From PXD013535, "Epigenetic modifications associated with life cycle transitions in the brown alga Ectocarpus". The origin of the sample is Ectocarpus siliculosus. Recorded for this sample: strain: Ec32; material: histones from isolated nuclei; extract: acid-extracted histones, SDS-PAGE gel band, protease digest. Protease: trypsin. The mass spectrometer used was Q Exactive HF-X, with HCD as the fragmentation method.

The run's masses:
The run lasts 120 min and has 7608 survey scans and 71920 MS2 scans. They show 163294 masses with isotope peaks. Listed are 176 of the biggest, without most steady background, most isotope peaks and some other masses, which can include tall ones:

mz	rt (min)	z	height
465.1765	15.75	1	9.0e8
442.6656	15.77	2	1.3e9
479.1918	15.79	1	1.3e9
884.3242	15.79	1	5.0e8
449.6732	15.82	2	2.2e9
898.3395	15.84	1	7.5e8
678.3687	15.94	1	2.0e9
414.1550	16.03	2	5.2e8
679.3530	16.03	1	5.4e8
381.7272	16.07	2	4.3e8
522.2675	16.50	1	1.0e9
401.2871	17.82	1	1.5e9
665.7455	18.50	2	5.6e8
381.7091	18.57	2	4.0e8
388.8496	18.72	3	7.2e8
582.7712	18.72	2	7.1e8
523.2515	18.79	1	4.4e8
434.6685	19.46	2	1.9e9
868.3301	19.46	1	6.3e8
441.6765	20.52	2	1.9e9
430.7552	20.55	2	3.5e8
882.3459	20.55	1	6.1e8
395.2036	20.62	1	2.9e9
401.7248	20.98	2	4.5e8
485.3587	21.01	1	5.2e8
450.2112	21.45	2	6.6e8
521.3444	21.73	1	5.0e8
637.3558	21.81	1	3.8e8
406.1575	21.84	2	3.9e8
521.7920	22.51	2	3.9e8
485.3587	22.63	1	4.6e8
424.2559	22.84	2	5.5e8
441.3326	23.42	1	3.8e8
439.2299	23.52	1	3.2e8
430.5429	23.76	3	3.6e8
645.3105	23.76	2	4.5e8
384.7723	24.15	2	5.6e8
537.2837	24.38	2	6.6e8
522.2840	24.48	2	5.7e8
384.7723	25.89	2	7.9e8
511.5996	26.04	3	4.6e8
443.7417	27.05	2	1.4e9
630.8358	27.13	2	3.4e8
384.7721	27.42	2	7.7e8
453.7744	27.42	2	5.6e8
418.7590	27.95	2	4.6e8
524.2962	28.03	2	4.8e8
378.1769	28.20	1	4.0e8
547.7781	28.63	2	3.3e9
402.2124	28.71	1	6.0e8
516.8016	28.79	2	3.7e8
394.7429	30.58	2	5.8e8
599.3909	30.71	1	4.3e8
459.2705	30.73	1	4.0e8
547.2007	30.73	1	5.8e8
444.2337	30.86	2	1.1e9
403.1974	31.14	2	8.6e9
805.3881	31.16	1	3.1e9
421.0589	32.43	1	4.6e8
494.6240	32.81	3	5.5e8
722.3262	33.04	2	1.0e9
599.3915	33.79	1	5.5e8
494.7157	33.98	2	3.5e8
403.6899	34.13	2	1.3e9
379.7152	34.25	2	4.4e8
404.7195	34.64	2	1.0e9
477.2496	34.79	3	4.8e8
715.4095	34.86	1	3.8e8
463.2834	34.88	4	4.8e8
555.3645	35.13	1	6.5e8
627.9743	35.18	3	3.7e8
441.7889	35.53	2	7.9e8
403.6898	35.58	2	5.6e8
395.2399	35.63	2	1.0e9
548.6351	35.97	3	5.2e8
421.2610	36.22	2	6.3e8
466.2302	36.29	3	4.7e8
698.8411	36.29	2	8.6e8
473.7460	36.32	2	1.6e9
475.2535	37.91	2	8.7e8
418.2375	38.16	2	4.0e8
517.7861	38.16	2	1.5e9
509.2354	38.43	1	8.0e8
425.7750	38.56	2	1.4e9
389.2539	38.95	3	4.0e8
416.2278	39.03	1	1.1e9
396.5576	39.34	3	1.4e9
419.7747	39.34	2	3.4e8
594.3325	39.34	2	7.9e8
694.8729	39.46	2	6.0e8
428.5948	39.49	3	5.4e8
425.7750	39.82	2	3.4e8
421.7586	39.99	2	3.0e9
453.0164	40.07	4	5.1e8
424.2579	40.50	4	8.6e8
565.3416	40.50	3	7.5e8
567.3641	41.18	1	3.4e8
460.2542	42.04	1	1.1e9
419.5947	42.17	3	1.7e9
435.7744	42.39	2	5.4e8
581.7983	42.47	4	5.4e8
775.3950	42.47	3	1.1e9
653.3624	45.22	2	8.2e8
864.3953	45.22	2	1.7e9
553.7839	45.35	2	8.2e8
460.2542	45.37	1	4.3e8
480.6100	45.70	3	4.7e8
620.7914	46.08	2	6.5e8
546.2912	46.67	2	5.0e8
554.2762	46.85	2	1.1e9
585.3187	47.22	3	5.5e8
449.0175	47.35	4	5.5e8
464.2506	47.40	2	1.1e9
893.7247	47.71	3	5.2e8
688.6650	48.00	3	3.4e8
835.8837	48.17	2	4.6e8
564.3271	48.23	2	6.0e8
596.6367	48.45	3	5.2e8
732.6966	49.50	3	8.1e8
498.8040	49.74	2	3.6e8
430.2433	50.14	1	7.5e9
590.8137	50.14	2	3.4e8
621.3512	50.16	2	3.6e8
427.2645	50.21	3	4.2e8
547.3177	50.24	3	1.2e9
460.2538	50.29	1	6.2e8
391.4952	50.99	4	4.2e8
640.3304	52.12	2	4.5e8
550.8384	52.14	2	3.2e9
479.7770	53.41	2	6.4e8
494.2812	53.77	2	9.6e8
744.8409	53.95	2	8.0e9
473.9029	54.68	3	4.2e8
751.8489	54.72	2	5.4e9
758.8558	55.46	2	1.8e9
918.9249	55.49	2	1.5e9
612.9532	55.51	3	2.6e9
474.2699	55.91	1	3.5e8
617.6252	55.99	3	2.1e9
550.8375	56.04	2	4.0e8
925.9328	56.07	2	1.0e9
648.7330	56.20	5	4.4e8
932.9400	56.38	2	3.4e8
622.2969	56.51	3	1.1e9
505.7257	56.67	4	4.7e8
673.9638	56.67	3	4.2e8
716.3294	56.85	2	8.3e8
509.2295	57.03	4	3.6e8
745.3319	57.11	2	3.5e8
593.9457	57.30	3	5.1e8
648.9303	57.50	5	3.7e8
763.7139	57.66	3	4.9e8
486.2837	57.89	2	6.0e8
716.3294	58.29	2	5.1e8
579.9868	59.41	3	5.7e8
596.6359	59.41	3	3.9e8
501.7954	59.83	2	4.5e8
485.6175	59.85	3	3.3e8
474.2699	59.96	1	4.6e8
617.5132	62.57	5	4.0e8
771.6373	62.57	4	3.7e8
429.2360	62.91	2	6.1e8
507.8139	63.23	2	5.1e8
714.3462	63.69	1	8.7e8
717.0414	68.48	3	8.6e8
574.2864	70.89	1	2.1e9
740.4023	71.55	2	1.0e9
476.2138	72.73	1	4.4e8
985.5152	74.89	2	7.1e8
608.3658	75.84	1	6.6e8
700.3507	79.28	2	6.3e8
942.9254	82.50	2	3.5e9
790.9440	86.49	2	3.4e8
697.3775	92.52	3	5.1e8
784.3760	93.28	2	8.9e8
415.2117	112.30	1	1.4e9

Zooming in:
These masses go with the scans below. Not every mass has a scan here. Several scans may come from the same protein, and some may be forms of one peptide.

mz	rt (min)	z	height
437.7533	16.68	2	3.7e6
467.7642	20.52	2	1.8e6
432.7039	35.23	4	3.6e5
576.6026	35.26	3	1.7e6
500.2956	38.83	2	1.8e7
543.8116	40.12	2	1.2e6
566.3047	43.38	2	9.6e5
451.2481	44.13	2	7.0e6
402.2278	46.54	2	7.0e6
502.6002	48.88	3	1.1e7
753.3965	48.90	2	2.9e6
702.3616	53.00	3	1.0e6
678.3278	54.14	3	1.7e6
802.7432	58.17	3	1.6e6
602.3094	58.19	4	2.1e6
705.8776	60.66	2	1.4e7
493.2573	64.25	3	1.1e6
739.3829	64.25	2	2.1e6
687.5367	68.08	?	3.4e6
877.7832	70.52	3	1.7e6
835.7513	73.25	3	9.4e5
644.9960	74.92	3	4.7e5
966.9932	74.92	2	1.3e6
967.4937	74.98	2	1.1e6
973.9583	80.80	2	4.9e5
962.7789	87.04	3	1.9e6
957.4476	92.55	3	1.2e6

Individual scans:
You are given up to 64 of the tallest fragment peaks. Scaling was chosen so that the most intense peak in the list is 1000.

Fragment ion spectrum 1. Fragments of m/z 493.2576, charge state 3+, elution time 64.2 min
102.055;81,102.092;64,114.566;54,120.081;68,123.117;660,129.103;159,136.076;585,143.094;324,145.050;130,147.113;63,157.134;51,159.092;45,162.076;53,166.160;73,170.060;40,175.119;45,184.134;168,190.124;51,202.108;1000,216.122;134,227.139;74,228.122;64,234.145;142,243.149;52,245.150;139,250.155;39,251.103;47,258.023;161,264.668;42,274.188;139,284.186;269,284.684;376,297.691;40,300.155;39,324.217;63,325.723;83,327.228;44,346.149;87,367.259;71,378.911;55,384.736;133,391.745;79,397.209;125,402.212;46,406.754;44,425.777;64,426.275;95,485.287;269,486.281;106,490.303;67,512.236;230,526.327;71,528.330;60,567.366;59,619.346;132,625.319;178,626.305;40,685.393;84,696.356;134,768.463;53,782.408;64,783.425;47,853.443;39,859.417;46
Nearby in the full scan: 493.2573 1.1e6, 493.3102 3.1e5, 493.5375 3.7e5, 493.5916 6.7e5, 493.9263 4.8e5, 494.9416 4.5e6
Leading candidate: KTFIEYAIDYSK
Posterior probability: 0.99
Also possible: none in contention
Source protein: Enoyl-(Acyl carrier protein) reductase (Esi_0036_0144, D8LLF7)
Ions assigned: imm Y at 136.076; y_4 at 512.236; y_5 at 625.319; y_1-18 at 129.103; y_2 at 234.145; y_6 at 696.356; b_5 at 619.346; y_3 at 397.209; imm E at 102.055; imm F at 120.081; b_4 at 490.303; b_6 at 782.408; y_1 at 147.113; y_7 at 859.417; b_7 at 853.443; int. AID at 300.155

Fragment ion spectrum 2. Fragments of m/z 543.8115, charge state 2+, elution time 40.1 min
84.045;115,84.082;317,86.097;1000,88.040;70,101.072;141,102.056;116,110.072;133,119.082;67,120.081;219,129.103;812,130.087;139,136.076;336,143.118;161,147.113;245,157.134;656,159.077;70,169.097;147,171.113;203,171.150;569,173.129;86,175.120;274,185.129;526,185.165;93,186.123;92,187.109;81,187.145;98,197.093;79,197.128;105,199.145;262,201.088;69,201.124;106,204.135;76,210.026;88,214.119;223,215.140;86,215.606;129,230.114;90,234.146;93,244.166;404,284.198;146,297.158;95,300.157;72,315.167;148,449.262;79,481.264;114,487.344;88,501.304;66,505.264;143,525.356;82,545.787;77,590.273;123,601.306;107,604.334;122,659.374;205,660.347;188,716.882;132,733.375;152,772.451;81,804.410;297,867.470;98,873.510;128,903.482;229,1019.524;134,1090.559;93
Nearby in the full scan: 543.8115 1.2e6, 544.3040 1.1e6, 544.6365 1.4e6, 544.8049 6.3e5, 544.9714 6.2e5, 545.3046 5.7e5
Leading candidate: VNTISAGPLKS
Posterior probability: 0.85
Also possible: none in contention
Source protein: Enoyl-(Acyl carrier protein) reductase (Esi_0036_0144, D8LLF7)
Ions assigned: imm L/I at 86.097; imm K-17 at 84.082; b_2 at 214.119; y_7 at 659.374; b_3 at 315.167; y_9 at 873.510; b_3-18 at 297.158; y_2 at 234.146; a_2 at 186.123; y_8 at 772.451; b_2-17 at 197.093; y_1-18 at 88.040; y_5 at 501.304

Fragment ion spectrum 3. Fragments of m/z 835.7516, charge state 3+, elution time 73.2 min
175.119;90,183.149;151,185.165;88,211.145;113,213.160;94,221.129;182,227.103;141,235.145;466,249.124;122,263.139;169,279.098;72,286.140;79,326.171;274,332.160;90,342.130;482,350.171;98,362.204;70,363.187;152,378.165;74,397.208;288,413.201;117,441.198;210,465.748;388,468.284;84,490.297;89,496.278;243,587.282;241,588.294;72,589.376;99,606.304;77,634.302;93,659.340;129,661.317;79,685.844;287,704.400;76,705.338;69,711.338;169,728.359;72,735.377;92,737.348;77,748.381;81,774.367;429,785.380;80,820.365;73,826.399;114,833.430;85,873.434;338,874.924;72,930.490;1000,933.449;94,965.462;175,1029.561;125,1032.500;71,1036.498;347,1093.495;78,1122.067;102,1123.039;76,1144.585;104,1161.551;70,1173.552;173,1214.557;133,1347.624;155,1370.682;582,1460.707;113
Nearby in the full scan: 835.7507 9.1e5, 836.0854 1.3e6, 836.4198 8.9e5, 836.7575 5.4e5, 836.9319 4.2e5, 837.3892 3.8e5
Leading candidate: VYPLDAVYDVPEDVPEDVKTNK
Posterior probability: 0.99
Also possible: none in contention
Source protein: Enoyl-(Acyl carrier protein) reductase (Esi_0036_0144, D8LLF7)
Ions assigned: y_8 at 930.490; y_12 at 1370.682; int. PED at 342.130; a_2 at 235.145; y_8^2 at 465.748; b_9 at 1036.498; int. PLDA at 397.208; y_12^2 at 685.844; int. PLD at 326.171; int. PLDAV at 496.278; int. DVPE at 441.198; b_2 at 263.139; int. PL-28 at 183.149; int. PE at 227.103; b_6 at 659.340; y_9 at 1029.561; int. PL at 211.145; y_10 at 1144.585; y_20^2 at 1122.067; y_13^2 at 735.377; y_4 at 490.297; y_7 at 833.430; int. DAV at 286.140; y_6 at 704.400; b_20^2 at 1123.039; int. VYD at 378.165; int. YD at 279.098; y_3 at 362.204

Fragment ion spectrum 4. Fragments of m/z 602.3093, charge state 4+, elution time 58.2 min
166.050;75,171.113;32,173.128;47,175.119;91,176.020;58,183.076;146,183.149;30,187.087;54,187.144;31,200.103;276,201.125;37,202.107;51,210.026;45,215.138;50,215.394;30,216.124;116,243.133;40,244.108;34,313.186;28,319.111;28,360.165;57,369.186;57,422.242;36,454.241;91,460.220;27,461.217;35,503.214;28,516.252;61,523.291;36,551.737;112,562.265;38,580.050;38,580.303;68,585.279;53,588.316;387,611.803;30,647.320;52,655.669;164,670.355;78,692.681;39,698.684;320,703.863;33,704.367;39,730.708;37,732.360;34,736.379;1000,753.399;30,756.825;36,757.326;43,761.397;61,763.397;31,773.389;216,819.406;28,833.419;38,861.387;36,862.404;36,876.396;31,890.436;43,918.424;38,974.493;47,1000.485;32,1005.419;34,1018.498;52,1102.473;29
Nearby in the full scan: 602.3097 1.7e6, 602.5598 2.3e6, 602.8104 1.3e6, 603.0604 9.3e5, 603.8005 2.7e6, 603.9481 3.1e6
Leading candidate: AQLESDTRVLAWEAGREYGVR
Posterior probability: 0.98
Also possible: none in contention
Source protein: Enoyl-(Acyl carrier protein) reductase (Esi_0036_0144, D8LLF7)
Ions assigned: y_19^3 at 736.379; y_15^3 at 588.316; y_18^3 at 698.684; b_2 at 200.103; y_17^3 at 655.669; b_2-17 at 183.076; y_8^2 at 454.241; y_1 at 175.119; y_9-18 at 1018.498; y_11^2 at 647.320; int. LE-28 at 215.138; y_17-17^2 at 974.493; int. LE at 243.133; b_18^3 at 692.681; y_12^2+i at 704.367; y_12^2 at 703.863; y_13^2 at 753.399; y_10^2 at 611.803; y_7-17 at 819.406; b_3 at 313.186

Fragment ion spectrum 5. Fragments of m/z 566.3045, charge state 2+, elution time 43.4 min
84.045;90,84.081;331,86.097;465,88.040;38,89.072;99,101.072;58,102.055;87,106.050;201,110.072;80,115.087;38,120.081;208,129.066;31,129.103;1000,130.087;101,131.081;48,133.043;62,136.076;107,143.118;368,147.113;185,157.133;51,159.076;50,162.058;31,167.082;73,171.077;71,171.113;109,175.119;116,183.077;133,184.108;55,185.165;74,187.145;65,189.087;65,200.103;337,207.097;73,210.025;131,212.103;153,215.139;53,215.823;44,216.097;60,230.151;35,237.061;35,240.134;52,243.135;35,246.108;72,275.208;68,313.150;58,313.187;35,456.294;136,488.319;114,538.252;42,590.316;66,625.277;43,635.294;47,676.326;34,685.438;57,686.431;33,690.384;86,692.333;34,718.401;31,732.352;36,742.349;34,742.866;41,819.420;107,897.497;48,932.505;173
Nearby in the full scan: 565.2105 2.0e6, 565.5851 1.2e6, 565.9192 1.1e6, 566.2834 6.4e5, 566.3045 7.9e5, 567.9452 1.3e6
Leading candidate: AQLESDTRVL
Posterior probability: 0.60
Also possible: none in contention
Source protein: Enoyl-(Acyl carrier protein) reductase (Esi_0036_0144, D8LLF7), if the peptide is right
Ions assigned: imm L/I at 86.097; b_2 at 200.103; y_8 at 932.505; b_2-17 at 183.077; y_4 at 488.319; y_7 at 819.420; imm E-18 at 84.045; imm E at 102.055; y_6 at 690.384; imm Q at 101.072; imm D at 88.040; b_3 at 313.187

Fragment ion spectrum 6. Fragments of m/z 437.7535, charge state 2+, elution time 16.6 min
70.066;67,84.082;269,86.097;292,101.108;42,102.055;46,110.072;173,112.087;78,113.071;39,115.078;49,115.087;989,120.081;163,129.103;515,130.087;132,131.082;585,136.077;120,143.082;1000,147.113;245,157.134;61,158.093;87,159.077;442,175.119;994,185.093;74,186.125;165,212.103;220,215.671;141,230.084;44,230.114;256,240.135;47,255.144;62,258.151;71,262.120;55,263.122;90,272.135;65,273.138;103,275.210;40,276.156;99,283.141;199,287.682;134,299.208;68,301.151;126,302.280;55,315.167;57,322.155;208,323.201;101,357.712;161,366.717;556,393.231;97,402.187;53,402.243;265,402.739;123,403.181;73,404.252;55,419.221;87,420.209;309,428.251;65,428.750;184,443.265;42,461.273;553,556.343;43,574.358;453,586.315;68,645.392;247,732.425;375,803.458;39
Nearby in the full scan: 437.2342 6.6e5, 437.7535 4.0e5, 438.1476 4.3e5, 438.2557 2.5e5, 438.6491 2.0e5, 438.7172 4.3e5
Leading candidate: AASAIGKEK
Posterior probability: 0.99
Also possible: none in contention
Source protein: Enoyl-(Acyl carrier protein) reductase (Esi_0036_0144, D8LLF7)
Ions assigned: b_2 at 143.082; a_2 at 115.087; int. AS-28 at 131.082; y_7^2 at 366.717; y_4 at 461.273; y_1-18 at 129.103; y_5 at 574.358; int. AS at 159.077; y_7 at 732.425; imm L/I at 86.097; imm K-17 at 84.082; b_3 at 230.114; y_6 at 645.392; y_1 at 147.113; b_3-18 at 212.103; b_4-18 at 283.141; parent-18^2 at 428.750; int. GK at 186.125; y_7-18^2 at 357.712; y_5^2 at 287.682; y_1-17 at 130.087; b_4 at 301.151; y_6^2 at 323.201; y_2 at 276.156; y_8-18^2 at 393.231; int. IGK at 299.208; int. IGKE at 428.251; int. GKE at 315.167; y_3 at 404.252; imm E at 102.055; y_5-18 at 556.343; imm K at 101.108; y_4-18 at 443.265; y_8 at 803.458

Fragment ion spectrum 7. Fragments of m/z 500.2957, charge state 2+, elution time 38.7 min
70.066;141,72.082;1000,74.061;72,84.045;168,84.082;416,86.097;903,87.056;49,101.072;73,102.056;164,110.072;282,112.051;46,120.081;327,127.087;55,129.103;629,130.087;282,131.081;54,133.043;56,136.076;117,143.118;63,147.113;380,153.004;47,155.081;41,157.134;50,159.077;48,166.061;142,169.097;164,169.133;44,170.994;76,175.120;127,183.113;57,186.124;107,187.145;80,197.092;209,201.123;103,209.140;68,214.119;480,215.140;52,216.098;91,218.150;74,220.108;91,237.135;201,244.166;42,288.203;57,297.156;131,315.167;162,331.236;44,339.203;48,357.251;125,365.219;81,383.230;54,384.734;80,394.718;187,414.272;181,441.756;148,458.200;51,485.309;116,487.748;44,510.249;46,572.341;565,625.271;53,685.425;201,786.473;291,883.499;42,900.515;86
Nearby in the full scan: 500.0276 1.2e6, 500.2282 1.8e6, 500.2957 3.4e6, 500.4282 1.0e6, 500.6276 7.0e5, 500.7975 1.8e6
Relative to scan 2, the neutral mass is about 87.03 Da lighter. Shared peaks include scan 2's b_2 and b_3. Moved by the same mass: that scan's y_2 to 147.113 (y_1 here), y_5 to 414.272 (y_4 here), y_7 to 572.341 (y_6 here), y_8 to 685.425 (y_7 here), y_9 to 786.473 (y_8 here).
Leading candidate: VNTISAGPLK
Posterior probability: 0.99
Also possible: none in contention
Source protein: Enoyl-(Acyl carrier protein) reductase (Esi_0036_0144, D8LLF7)
Ions assigned: imm V at 72.082; imm L/I at 86.097; y_1-18 at 129.103; y_6 at 572.341; b_2 at 214.119; imm K-17 at 84.082; y_1 at 147.113; y_8 at 786.473; y_1-17 at 130.087; b_2-17 at 197.092; y_7 at 685.425; y_4 at 414.272; b_3 at 315.167; y_9-18^2 at 441.756; imm P at 70.066; b_3-18 at 297.156; y_3 at 357.251; y_5 at 485.309; a_2 at 186.124; int. IS at 201.123; int. NT at 216.098; y_9 at 900.515; int. TI-28 at 187.145; y_8-18^2 at 384.734; imm T at 74.061; int. IS-18 at 183.113; int. GP-28 at 127.087; int. SA-28 at 131.081; int. TI at 215.140; imm N at 87.056; int. SA at 159.077; int. AGPL at 339.203; int. GP at 155.081

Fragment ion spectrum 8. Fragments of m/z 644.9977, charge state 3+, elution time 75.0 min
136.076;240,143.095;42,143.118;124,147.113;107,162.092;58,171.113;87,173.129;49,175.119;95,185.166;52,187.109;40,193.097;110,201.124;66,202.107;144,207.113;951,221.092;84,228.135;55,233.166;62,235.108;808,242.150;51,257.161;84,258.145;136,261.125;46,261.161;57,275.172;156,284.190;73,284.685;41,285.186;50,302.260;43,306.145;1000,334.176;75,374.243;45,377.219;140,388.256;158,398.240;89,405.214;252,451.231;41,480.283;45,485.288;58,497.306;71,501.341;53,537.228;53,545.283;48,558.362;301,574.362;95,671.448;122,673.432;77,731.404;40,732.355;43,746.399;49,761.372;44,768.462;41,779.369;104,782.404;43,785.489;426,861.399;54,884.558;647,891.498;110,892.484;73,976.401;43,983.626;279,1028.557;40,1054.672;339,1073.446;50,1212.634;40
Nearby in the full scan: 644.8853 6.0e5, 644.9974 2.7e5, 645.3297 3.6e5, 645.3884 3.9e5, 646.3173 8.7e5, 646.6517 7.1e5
Leading candidate: GYLAASSASAYSMVSLVQK
Posterior probability: 0.99
Also possible: none in contention
Source protein: Enoyl-(Acyl carrier protein) reductase (Esi_0036_0144, D8LLF7)
Ions assigned: b_4 at 405.214; imm Y at 136.076; y_2 at 275.172; a_4 at 377.219; y_2-17 at 258.145; y_8 at 891.498; a_2 at 193.097; y_1 at 147.113; y_5 at 574.362; b_2 at 221.092; y_2-18 at 257.161; y_6 at 673.432; b_3 at 334.176; y_3 at 374.243; y_11 at 1212.634
Another precursor seems to contribute: AYAVVNLGLIQK [z=2] - b_2 at 235.108; b_3 at 306.145; y_3 at 388.256; y_4 at 501.341; y_5 at 558.362; y_6 at 671.448; y_7 at 785.489; y_8 at 884.558; y_9 at 983.626

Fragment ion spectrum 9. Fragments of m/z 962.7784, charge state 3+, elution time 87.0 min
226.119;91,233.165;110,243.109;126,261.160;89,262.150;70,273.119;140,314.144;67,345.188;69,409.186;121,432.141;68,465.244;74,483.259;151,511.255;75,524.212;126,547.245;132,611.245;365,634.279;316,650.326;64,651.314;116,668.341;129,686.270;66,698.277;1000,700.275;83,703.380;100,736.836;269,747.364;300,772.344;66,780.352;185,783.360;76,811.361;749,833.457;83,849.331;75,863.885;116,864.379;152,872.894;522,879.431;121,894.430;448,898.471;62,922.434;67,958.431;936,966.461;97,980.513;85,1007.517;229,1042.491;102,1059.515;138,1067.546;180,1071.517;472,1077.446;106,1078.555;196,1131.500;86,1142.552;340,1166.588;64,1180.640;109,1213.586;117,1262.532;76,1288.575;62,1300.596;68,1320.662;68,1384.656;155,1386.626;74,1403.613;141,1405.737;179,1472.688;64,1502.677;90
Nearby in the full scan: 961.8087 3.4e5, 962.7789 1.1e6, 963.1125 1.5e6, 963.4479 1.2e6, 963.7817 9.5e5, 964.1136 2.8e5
Leading candidate: ANSPLGQDLYNDDVGNAALFLSSDM(ox)SR
Posterior probability: 0.99
Also possible: none in contention
Source protein: Enoyl-(Acyl carrier protein) reductase (Esi_0036_0144, D8LLF7)
Ions assigned: y_6 at 698.277; y_8 at 958.431; y_7 at 811.361; y_9 at 1071.517; y_8-64 at 894.430; y_5 at 611.245; y_10 at 1142.552; y_6-64 at 634.279; y_7-64 at 747.364; y_9-64 at 1007.517; y_10-64 at 1078.555; y_13 at 1384.656; b_5 at 483.259; b_13 at 1403.613; b_3 at 273.119; b_10 at 1059.515; y_5-64 at 547.245; b_7 at 668.341; int. GNA at 243.109; y_4 at 524.212; b_9-17 at 879.431; y_3 at 409.186; y_11 at 1213.586; b_7-17 at 651.314; int. LF-28 at 233.165; b_10-17 at 1042.491; b_14 at 1502.677; int. LF at 261.160; b_8 at 783.360; int. PLGQD at 511.255; b_5-18 at 465.244; y_2 at 262.150; y_3-64 at 345.188; y_13-64 at 1320.662; int. GNAA at 314.144; b_7-18 at 650.326; b_12 at 1288.575

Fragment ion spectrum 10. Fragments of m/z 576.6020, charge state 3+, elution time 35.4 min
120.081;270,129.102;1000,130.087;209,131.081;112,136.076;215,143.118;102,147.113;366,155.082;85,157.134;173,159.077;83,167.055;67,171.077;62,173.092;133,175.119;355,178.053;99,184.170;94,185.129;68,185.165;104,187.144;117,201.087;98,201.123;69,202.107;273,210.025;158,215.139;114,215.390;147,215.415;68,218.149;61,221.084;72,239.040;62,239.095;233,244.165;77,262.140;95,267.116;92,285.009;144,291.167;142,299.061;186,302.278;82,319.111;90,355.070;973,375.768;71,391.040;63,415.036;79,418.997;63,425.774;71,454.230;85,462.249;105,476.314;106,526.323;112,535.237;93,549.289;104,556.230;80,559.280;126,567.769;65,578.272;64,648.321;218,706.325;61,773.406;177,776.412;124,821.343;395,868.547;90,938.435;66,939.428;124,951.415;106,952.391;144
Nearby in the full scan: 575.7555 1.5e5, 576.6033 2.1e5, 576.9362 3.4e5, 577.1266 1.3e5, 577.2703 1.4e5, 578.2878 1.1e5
Leading candidate: RGTFDEDMKLEDGSK
Posterior probability: 0.99
Also possible: none in contention
Source protein: Enoyl-(Acyl carrier protein) reductase (Esi_0036_0144, D8LLF7)
Ions assigned: y_1-18 at 129.102; b_7 at 821.343; y_1 at 147.113; imm F at 120.081; y_6 at 648.321; y_1-17 at 130.087; b_8 at 952.391; y_3 at 291.167; y_7 at 776.412; b_4 at 462.249; y_5 at 535.237; y_8^2 at 454.230; b_6 at 706.325

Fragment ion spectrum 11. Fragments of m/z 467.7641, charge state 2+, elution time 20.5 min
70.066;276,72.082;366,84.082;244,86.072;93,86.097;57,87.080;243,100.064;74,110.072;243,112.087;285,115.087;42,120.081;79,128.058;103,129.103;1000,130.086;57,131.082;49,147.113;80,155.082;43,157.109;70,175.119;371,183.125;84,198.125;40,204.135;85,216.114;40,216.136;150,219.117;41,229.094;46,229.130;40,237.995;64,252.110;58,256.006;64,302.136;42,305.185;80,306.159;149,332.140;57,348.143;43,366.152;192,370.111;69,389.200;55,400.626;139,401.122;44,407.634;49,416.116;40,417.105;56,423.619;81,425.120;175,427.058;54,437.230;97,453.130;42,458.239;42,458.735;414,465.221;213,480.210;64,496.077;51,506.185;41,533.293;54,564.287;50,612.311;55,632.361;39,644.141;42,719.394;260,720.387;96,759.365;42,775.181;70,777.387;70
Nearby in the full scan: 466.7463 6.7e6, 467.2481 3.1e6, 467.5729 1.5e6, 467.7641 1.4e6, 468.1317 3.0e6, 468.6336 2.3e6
Leading candidate: SKSVDLTGK
Posterior probability: 0.85
Also possible: none in contention
Source protein: Enoyl-(Acyl carrier protein) reductase (Esi_0036_0144, D8LLF7)
Ions assigned: y_1-18 at 129.103; imm V at 72.082; y_7 at 719.394; imm K-17 at 84.082; b_2 at 216.136; y_2 at 204.135; y_3 at 305.185; y_1 at 147.113; imm L/I at 86.097; y_1-17 at 130.086; y_5 at 533.293; b_2-18 at 198.125; y_6 at 632.361

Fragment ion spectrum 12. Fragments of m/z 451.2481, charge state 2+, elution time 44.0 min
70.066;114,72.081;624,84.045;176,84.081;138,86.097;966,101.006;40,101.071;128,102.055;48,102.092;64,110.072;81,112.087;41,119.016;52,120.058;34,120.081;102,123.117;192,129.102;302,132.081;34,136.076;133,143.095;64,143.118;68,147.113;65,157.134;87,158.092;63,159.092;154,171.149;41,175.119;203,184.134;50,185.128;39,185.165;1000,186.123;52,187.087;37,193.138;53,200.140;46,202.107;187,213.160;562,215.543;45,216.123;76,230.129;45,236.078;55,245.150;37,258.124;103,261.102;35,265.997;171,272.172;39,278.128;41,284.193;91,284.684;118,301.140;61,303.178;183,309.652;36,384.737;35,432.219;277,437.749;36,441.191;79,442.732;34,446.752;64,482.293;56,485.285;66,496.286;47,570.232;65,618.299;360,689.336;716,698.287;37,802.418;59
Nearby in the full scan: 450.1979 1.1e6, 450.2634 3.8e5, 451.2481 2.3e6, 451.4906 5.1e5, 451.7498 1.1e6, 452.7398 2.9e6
Leading candidate: VLAWEAGR
Posterior probability: 0.99
Also possible: none in contention
Source protein: Enoyl-(Acyl carrier protein) reductase (Esi_0036_0144, D8LLF7)
Ions assigned: a_2 at 185.165; imm L/I at 86.097; y_6 at 689.336; imm V at 72.081; b_2 at 213.160; y_5 at 618.299; y_4 at 432.219; y_1 at 175.119; y_3 at 303.178; imm E-18 at 84.045; imm W at 159.092; int. AW at 258.124; b_3 at 284.193; int. LA-28 at 157.134; y_1-17 at 158.092; y_5-17^2 at 301.140; y_7 at 802.418; imm E at 102.055; int. AW-28 at 230.129; imm R-17 at 112.087; int. LA at 185.128; y_5^2 at 309.652; parent-17^2 at 442.732

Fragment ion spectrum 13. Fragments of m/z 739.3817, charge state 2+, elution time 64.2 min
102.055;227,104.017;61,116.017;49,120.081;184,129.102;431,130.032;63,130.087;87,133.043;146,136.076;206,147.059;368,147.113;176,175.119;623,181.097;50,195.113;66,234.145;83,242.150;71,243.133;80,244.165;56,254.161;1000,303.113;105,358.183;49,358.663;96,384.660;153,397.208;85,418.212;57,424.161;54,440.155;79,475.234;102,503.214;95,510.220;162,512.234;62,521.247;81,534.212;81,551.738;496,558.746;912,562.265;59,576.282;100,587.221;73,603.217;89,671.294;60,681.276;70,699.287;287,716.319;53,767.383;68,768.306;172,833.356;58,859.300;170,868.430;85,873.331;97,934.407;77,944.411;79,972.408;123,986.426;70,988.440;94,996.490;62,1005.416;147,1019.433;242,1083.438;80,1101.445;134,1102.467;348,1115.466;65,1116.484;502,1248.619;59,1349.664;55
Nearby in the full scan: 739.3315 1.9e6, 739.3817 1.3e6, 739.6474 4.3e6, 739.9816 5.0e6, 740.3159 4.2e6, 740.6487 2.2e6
The same neutral mass as scan 1, in a different charge state and at about the same time. Recurring here: that scan's y_1, y_2, y_3 and y_4.
Leading candidate: KTFIEYAIDYSK
Posterior probability: 0.90
Also possible: none in contention
Source protein: Enoyl-(Acyl carrier protein) reductase (Esi_0036_0144, D8LLF7)
Ions assigned: y_1-18 at 129.102; imm E at 102.055; imm Y at 136.076; imm F at 120.081; y_1 at 147.113; y_1-17 at 130.087; y_3 at 397.208; y_2 at 234.145; y_4 at 512.234; y_10 at 1248.619; y_11 at 1349.664

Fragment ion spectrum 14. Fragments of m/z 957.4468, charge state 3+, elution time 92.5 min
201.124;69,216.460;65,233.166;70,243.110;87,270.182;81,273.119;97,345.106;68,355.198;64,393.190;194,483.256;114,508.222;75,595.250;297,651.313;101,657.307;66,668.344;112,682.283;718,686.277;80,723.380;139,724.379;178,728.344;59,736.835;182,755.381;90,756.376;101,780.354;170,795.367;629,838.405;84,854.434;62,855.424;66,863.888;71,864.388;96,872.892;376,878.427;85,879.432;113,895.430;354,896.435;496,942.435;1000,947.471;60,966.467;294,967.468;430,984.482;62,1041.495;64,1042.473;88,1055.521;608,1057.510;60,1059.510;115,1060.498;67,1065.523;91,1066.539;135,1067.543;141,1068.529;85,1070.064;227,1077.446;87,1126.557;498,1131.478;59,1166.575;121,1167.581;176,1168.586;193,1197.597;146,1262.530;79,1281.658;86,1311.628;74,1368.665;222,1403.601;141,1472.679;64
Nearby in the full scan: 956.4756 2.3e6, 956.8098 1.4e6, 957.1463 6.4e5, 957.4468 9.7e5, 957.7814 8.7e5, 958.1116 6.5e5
Compared with scan 9, the neutral mass is about 15.99 Da lighter. The peaks in common include that scan's b_3, b_5, b_7, b_10 and b_13. Shifted by that mass: that scan's y_3 to 393.190, y_4 to 508.222, y_5 to 595.250, y_6 to 682.283, y_7 to 795.367.
Leading candidate: ANSPLGQDLYNDDVGNAALFLSSDMSR
Posterior probability: 0.99
Also possible: none in contention
Source protein: Enoyl-(Acyl carrier protein) reductase (Esi_0036_0144, D8LLF7)
Ions assigned: y_8 at 942.435; y_6 at 682.283; y_7 at 795.367; y_9 at 1055.521; y_10 at 1126.557; y_5 at 595.250; y_13 at 1368.665; y_3 at 393.190; y_11 at 1197.597; b_13 at 1403.601; b_10 at 1059.510; b_5 at 483.256; b_7 at 668.344; b_7-17 at 651.313; b_3 at 273.119; b_10-17 at 1042.473; int. GNA at 243.110; b_9-18 at 878.427; y_4 at 508.222; y_12 at 1311.628; int. LS at 201.124; int. NDD at 345.106; int. SPLG at 355.198; b_10-18 at 1041.495

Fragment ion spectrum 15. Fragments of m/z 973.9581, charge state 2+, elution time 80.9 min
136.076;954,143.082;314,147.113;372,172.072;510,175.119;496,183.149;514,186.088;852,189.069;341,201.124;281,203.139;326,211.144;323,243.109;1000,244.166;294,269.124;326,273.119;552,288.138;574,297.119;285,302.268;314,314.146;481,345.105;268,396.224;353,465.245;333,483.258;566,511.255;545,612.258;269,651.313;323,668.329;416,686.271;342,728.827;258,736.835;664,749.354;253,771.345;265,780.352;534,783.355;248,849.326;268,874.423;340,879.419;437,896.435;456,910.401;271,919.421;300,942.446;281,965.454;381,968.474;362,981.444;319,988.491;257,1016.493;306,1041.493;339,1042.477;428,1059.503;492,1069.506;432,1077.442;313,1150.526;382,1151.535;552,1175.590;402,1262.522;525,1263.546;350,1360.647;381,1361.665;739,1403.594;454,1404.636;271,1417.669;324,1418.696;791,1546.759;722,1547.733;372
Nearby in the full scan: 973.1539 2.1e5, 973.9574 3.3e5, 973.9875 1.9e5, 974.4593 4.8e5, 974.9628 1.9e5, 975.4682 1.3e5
Compared with scan 14, the neutral mass is about 923.42 Da lighter. The peaks in common include scan 14's b_3, b_5, b_7, b_10 and b_13. Moved by the same mass: that scan's y_10 to 203.139 (y_2 here).
Leading candidate: ANSPLGQDLYNDDVGNAAL
Posterior probability: 0.99
Also possible: none in contention
Source protein: Enoyl-(Acyl carrier protein) reductase (Esi_0036_0144, D8LLF7)
Ions assigned: int. GNA at 243.109; imm Y at 136.076; b_2 at 186.088; b_5 at 483.258; b_3 at 273.119; y_12-17 at 1262.522; b_10 at 1059.503; int. GNAA at 314.146; b_9 at 896.435; b_13 at 1403.594; b_9-17 at 879.419; b_10-17 at 1042.477; b_7 at 668.329; parent-17^2 at 965.454; int. PLGQ at 396.224; b_10-18 at 1041.493; b_5-18 at 465.245; y_2 at 203.139; b_7-17 at 651.313; int. NDD at 345.105; b_8 at 783.355

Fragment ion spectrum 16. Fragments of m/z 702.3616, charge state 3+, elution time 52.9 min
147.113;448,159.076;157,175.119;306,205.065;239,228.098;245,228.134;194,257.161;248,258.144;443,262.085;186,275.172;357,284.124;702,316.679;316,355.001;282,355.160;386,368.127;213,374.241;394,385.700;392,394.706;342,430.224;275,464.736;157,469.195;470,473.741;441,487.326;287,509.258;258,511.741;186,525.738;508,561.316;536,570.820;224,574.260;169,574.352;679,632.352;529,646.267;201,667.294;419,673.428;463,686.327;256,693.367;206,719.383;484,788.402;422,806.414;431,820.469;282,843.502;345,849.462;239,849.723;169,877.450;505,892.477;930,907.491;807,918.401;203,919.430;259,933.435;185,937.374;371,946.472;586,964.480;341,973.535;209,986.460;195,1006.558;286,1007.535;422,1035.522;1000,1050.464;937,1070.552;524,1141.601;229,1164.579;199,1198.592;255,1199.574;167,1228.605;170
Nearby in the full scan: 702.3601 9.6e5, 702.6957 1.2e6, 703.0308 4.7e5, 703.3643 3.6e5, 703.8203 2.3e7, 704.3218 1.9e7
Against scan 8, the neutral mass is about 172.09 Da heavier. The peaks in common include that scan's y_1, y_2, y_3, y_5 and y_6.
Leading candidate: RGYLAASSASAYSM(ox)VSLVQK
Posterior probability: 0.99
Also possible: none in contention
Source protein: Enoyl-(Acyl carrier protein) reductase (Esi_0036_0144, D8LLF7)
Ions assigned: b_11 at 1035.522; y_8 at 907.491; y_5 at 574.352; y_18^2 at 946.472; b_5 at 561.316; b_6 at 632.352; y_9 at 1070.552; b_9 at 877.450; b_7 at 719.383; y_6 at 673.428; y_1 at 147.113; y_2-17 at 258.144; b_10-18^2 at 473.741; b_8 at 806.414; b_8-18 at 788.402; y_3 at 374.241; y_2 at 275.172; b_8-18^2 at 394.706; b_10 at 964.480; b_6^2 at 316.679; y_4 at 487.326; y_9-64 at 1006.558; y_7 at 820.469; b_9-18^2 at 430.224; b_11-18^2 at 509.258; b_12 at 1198.592; y_2-18 at 257.161; a_9 at 849.462; y_10 at 1141.601; int. VQ at 228.134; y_11 at 1228.605; int. AS at 159.076

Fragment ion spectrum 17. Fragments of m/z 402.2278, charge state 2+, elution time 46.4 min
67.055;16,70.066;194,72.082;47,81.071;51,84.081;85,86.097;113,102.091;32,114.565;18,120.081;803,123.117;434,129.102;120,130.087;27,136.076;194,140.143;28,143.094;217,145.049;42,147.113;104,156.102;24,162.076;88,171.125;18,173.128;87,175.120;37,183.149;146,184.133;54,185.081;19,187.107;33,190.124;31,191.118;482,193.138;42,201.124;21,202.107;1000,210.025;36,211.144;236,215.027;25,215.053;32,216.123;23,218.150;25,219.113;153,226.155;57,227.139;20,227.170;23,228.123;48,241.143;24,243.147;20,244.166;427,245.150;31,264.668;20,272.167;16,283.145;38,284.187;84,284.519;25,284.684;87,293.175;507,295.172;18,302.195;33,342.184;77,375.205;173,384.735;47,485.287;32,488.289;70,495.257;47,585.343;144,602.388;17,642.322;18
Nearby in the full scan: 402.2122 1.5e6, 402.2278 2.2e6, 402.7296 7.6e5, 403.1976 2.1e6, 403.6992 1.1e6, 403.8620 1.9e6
Leading candidate: FAPIMPK
Posterior probability: 0.99
Also possible: none in contention
Source protein: Enoyl-(Acyl carrier protein) reductase (Esi_0036_0144, D8LLF7)
Ions assigned: imm F at 120.081; y_5^2 at 293.175; a_2 at 191.118; y_2 at 244.166; int. PI at 211.144; imm P at 70.066; y_3 at 375.205; b_2 at 219.113; int. PI-28 at 183.149; y_5 at 585.343; y_1-18 at 129.102; imm L/I at 86.097; y_1 at 147.113; imm K-17 at 84.081; int. PIM at 342.184; y_4 at 488.289; y_2-18 at 226.155; y_1-17 at 130.087; y_2-17 at 227.139

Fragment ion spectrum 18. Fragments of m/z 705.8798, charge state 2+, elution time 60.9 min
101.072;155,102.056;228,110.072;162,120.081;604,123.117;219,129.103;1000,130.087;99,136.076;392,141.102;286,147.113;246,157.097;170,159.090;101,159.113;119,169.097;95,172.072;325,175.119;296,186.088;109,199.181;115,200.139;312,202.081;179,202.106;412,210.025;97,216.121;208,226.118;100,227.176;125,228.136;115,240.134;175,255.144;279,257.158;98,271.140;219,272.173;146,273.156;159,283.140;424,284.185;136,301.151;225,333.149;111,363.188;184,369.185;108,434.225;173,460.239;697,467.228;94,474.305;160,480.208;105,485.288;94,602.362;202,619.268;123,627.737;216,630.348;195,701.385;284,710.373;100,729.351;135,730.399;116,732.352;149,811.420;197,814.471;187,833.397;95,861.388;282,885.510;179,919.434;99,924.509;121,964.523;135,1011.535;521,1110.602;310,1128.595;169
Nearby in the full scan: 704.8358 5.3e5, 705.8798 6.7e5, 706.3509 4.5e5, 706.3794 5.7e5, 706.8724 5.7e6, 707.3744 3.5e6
Leading candidate: GGSVVSLTYIASEK
Posterior probability: 0.99
Also possible: none in contention
Source protein: Enoyl-(Acyl carrier protein) reductase (Esi_0036_0144, D8LLF7)
Ions assigned: y_1-18 at 129.103; y_9 at 1011.535; b_4-18 at 283.140; imm Y at 136.076; y_10 at 1110.602; b_8 at 701.385; y_1 at 147.113; imm E at 102.056; b_4 at 301.151; y_7 at 811.420; y_3 at 363.188; b_3 at 202.081; y_4 at 434.225; a_4 at 273.156; y_8 at 924.509; y_6 at 710.373; y_1-17 at 130.087
Another precursor seems to contribute: GNIDQALAGLPTDK [z=2] - b_2 at 172.072; y_4 at 460.239; y_6 at 630.348; y_8 at 814.471; y_9 at 885.510; y_11 at 1128.595

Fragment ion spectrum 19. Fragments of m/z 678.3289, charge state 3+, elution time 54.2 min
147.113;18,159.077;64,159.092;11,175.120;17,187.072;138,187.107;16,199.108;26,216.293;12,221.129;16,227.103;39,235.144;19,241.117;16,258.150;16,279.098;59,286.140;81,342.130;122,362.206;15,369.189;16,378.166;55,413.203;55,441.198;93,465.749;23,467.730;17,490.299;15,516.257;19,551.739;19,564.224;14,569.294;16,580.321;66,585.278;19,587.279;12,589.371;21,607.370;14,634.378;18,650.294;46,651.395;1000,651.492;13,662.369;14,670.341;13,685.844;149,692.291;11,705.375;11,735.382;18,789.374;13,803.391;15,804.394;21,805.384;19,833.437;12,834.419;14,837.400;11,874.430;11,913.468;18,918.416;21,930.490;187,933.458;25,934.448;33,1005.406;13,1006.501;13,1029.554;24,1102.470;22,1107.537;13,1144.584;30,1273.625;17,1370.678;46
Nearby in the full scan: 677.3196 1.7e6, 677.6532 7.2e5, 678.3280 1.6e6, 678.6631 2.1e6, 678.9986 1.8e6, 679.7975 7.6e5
Against scan 3, this peptide measures about 472.27 Da lighter. Recurring here: scan 3's y_7, y_8, y_8^2, y_9, y_10, y_12, y_12^2 and y_13^2. Moved by the same mass: scan 3's b_6 to 187.072 (b_2 here), b_9 to 564.224 (b_5 here).
Leading candidate: DAVYDVPEDVPEDVKTNK
Posterior probability: 0.99
Also possible: none in contention
Source protein: Enoyl-(Acyl carrier protein) reductase (Esi_0036_0144, D8LLF7)
Ions assigned: y_8 at 930.490; y_12^2 at 685.844; b_2 at 187.072; int. PED at 342.130; int. DVPE at 441.198; b_3 at 286.140; a_2 at 159.077; int. VYD at 378.166; y_12 at 1370.678; y_10 at 1144.584; y_9 at 1029.554; y_8^2 at 465.749; y_5 at 589.371; y_8-17 at 913.468; y_13^2 at 735.382; y_1 at 147.113; y_11 at 1273.625; int. PEDVK at 569.294; y_3 at 362.206; y_4 at 490.299; b_5 at 564.224; int. PEDVKT at 670.341; y_7 at 833.437; y_15^2 at 874.430

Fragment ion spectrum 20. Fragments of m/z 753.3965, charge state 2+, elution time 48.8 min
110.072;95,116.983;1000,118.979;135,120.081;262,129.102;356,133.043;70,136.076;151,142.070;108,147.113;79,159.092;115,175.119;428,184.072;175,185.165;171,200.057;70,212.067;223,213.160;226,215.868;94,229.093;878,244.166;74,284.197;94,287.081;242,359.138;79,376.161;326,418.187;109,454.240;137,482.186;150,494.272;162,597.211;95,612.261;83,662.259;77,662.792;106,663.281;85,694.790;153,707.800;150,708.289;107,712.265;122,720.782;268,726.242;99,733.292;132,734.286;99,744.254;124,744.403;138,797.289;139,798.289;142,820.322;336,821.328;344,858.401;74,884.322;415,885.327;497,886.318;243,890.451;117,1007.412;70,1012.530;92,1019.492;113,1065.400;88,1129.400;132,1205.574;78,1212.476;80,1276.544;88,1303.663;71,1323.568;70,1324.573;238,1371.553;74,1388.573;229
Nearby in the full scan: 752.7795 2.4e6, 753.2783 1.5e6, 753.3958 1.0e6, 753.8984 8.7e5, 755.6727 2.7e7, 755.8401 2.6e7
Compared with scan 12, the neutral mass is about 604.30 Da heavier. Shared peaks include scan 12's b_2, b_3 and y_1.
Leading candidate: VLAWEAGREYGVR
Posterior probability: 0.90
Also possible: none in contention
Source protein: Enoyl-(Acyl carrier protein) reductase (Esi_0036_0144, D8LLF7)
Ions assigned: y_1 at 175.119; b_2 at 213.160; a_2 at 185.165; y_4 at 494.272; imm Y at 136.076; y_8^2 at 454.240; y_8-17 at 890.451; imm W at 159.092; y_9-17 at 1019.492; b_3 at 284.197; b_9 at 1012.530; y_10-17 at 1205.574

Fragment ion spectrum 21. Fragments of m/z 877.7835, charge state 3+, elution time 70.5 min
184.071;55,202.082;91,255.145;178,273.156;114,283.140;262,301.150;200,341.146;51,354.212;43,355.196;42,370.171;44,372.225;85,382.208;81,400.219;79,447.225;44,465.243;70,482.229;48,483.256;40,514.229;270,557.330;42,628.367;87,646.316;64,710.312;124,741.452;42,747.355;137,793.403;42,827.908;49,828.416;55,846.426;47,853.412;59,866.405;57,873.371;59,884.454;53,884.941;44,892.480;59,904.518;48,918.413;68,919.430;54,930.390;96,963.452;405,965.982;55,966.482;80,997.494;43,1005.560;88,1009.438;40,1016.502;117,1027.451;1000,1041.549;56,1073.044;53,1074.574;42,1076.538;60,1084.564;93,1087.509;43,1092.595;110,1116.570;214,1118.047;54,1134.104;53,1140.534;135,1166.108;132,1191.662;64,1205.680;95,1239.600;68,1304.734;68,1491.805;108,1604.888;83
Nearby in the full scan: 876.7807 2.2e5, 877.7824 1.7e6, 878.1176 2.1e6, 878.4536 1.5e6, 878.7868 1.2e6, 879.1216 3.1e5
Leading candidate: GGSVVSLTYIASEKVIPGYGGGM(ox)SSAK
Posterior probability: 0.99
Also possible: none in contention
Source protein: Enoyl-(Acyl carrier protein) reductase (Esi_0036_0144, D8LLF7)
Ions assigned: y_11 at 1027.451; y_11-64 at 963.452; y_11^2 at 514.229; b_4-18 at 283.140; y_22^2 at 1116.570; b_4 at 301.150; y_12 at 1140.534; y_23^2 at 1166.108; y_8 at 710.312; y_20^2 at 1016.502; a_4 at 273.156; b_15 at 1491.805; y_10 at 930.390; y_22-64^2 at 1084.564; b_3 at 202.082; a_5 at 372.225; b_16 at 1604.888; b_5-18 at 382.208; y_19^2+i at 966.482; b_5 at 400.219; y_13 at 1239.600; y_8-64 at 646.316; y_12-64 at 1076.538; y_9 at 873.371; y_10-64 at 866.405; y_19^2 at 965.982; b_3-18 at 184.071; y_17^2+i at 828.416; y_23-64^2 at 1134.104; y_18^2 at 884.454; y_21^2 at 1073.044; y_17^2 at 827.908; y_11-64^2 at 482.229; y_11-18 at 1009.438

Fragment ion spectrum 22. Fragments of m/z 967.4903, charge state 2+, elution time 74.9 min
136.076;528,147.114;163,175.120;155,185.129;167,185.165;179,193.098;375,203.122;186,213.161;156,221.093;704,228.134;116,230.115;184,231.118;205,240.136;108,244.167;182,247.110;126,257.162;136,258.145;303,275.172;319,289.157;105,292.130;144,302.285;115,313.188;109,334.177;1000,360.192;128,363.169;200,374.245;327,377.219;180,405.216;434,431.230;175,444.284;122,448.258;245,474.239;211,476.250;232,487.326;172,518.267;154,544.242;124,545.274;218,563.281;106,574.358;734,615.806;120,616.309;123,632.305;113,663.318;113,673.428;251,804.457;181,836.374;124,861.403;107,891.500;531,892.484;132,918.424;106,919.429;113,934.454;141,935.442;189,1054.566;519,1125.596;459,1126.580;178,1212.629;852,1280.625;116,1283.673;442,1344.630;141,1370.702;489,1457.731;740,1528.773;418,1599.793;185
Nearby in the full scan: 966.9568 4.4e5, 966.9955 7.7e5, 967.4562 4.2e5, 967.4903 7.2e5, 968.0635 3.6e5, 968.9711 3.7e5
Leading candidate: GYLAASSASAYSMVSLVQK via the M+1 peak
Posterior probability: 0.99
Also possible: none in contention
Source protein: Enoyl-(Acyl carrier protein) reductase (Esi_0036_0144, D8LLF7)
Ions assigned: b_3 at 334.177; y_11 at 1212.629; y_14 at 1457.731; y_5 at 574.358; b_2 at 221.093; y_8 at 891.500; imm Y at 136.076; y_9 at 1054.566; y_13 at 1370.702; y_10 at 1125.596; y_12 at 1283.673; b_4 at 405.216; y_15 at 1528.773; a_2 at 193.098; y_3 at 374.245; y_2 at 275.172; y_2-17 at 258.145; y_6 at 673.428; a_5 at 448.258; b_5 at 476.250; b_6-18 at 545.274; int. MV at 231.118; int. MV-28 at 203.122; y_16 at 1599.793; int. AAS at 230.115; y_7 at 804.457; a_4 at 377.219; int. LV-28 at 185.165; int. MVSL at 431.230; y_4 at 487.326; int. LA at 185.129; y_1 at 147.114; int. LV at 213.161; y_2-18 at 257.162; int. VQ at 228.134; b_7-18 at 632.305; b_10-18 at 861.403; b_6 at 563.281

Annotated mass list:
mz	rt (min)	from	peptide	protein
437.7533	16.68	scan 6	AASAIGKEK	Enoyl-(Acyl carrier protein) reductase (D8LLF7)
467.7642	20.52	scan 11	SKSVDLTGK	Enoyl-(Acyl carrier protein) reductase (D8LLF7)
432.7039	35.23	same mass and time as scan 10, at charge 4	RGTFDEDMKLEDGSK	Enoyl-(Acyl carrier protein) reductase (D8LLF7)
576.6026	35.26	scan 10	RGTFDEDMKLEDGSK	Enoyl-(Acyl carrier protein) reductase (D8LLF7)
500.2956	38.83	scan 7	VNTISAGPLK	Enoyl-(Acyl carrier protein) reductase (D8LLF7)
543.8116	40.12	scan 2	VNTISAGPLKS	Enoyl-(Acyl carrier protein) reductase (D8LLF7)
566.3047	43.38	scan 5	AQLESDTRVL (uncertain)	Enoyl-(Acyl carrier protein) reductase (D8LLF7), if the peptide is right
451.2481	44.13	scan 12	VLAWEAGR	Enoyl-(Acyl carrier protein) reductase (D8LLF7)
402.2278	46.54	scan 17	FAPIMPK	Enoyl-(Acyl carrier protein) reductase (D8LLF7)
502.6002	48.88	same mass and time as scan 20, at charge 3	VLAWEAGREYGVR	Enoyl-(Acyl carrier protein) reductase (D8LLF7)
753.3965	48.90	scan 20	VLAWEAGREYGVR	Enoyl-(Acyl carrier protein) reductase (D8LLF7)
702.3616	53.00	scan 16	RGYLAASSASAYSM(ox)VSLVQK	Enoyl-(Acyl carrier protein) reductase (D8LLF7)
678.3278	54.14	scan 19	DAVYDVPEDVPEDVKTNK	Enoyl-(Acyl carrier protein) reductase (D8LLF7)
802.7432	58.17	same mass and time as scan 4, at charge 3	AQLESDTRVLAWEAGREYGVR	Enoyl-(Acyl carrier protein) reductase (D8LLF7)
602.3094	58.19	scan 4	AQLESDTRVLAWEAGREYGVR	Enoyl-(Acyl carrier protein) reductase (D8LLF7)
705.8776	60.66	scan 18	GGSVVSLTYIASEK	Enoyl-(Acyl carrier protein) reductase (D8LLF7)
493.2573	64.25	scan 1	KTFIEYAIDYSK	Enoyl-(Acyl carrier protein) reductase (D8LLF7)
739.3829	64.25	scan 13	KTFIEYAIDYSK	Enoyl-(Acyl carrier protein) reductase (D8LLF7)
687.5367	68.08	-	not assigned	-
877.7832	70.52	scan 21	GGSVVSLTYIASEKVIPGYGGGM(ox)SSAK	Enoyl-(Acyl carrier protein) reductase (D8LLF7)
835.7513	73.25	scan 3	VYPLDAVYDVPEDVPEDVKTNK	Enoyl-(Acyl carrier protein) reductase (D8LLF7)
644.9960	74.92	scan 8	GYLAASSASAYSMVSLVQK	Enoyl-(Acyl carrier protein) reductase (D8LLF7)
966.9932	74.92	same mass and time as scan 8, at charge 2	GYLAASSASAYSMVSLVQK	Enoyl-(Acyl carrier protein) reductase (D8LLF7)
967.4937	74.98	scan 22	GYLAASSASAYSMVSLVQK via the M+1 peak	Enoyl-(Acyl carrier protein) reductase (D8LLF7)
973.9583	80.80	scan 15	ANSPLGQDLYNDDVGNAAL	Enoyl-(Acyl carrier protein) reductase (D8LLF7)
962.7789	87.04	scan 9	ANSPLGQDLYNDDVGNAALFLSSDM(ox)SR	Enoyl-(Acyl carrier protein) reductase (D8LLF7)
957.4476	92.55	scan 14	ANSPLGQDLYNDDVGNAALFLSSDMSR	Enoyl-(Acyl carrier protein) reductase (D8LLF7)

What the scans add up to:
- Scans 1, 2, 3, 4, 6, 7, 8, 9, 10, 11, 12, 13, 14, 15, 16, 17, 18, 19, 20, 21 and 22: 18 peptides of Enoyl-(Acyl carrier protein) reductase (Esi_0036_0144, D8LLF7). These scans cover residues 58-66, 112-126, 130-151, 198-283, 285-293 and 296-334 of its 362 residues. Scan 5 may belong here too.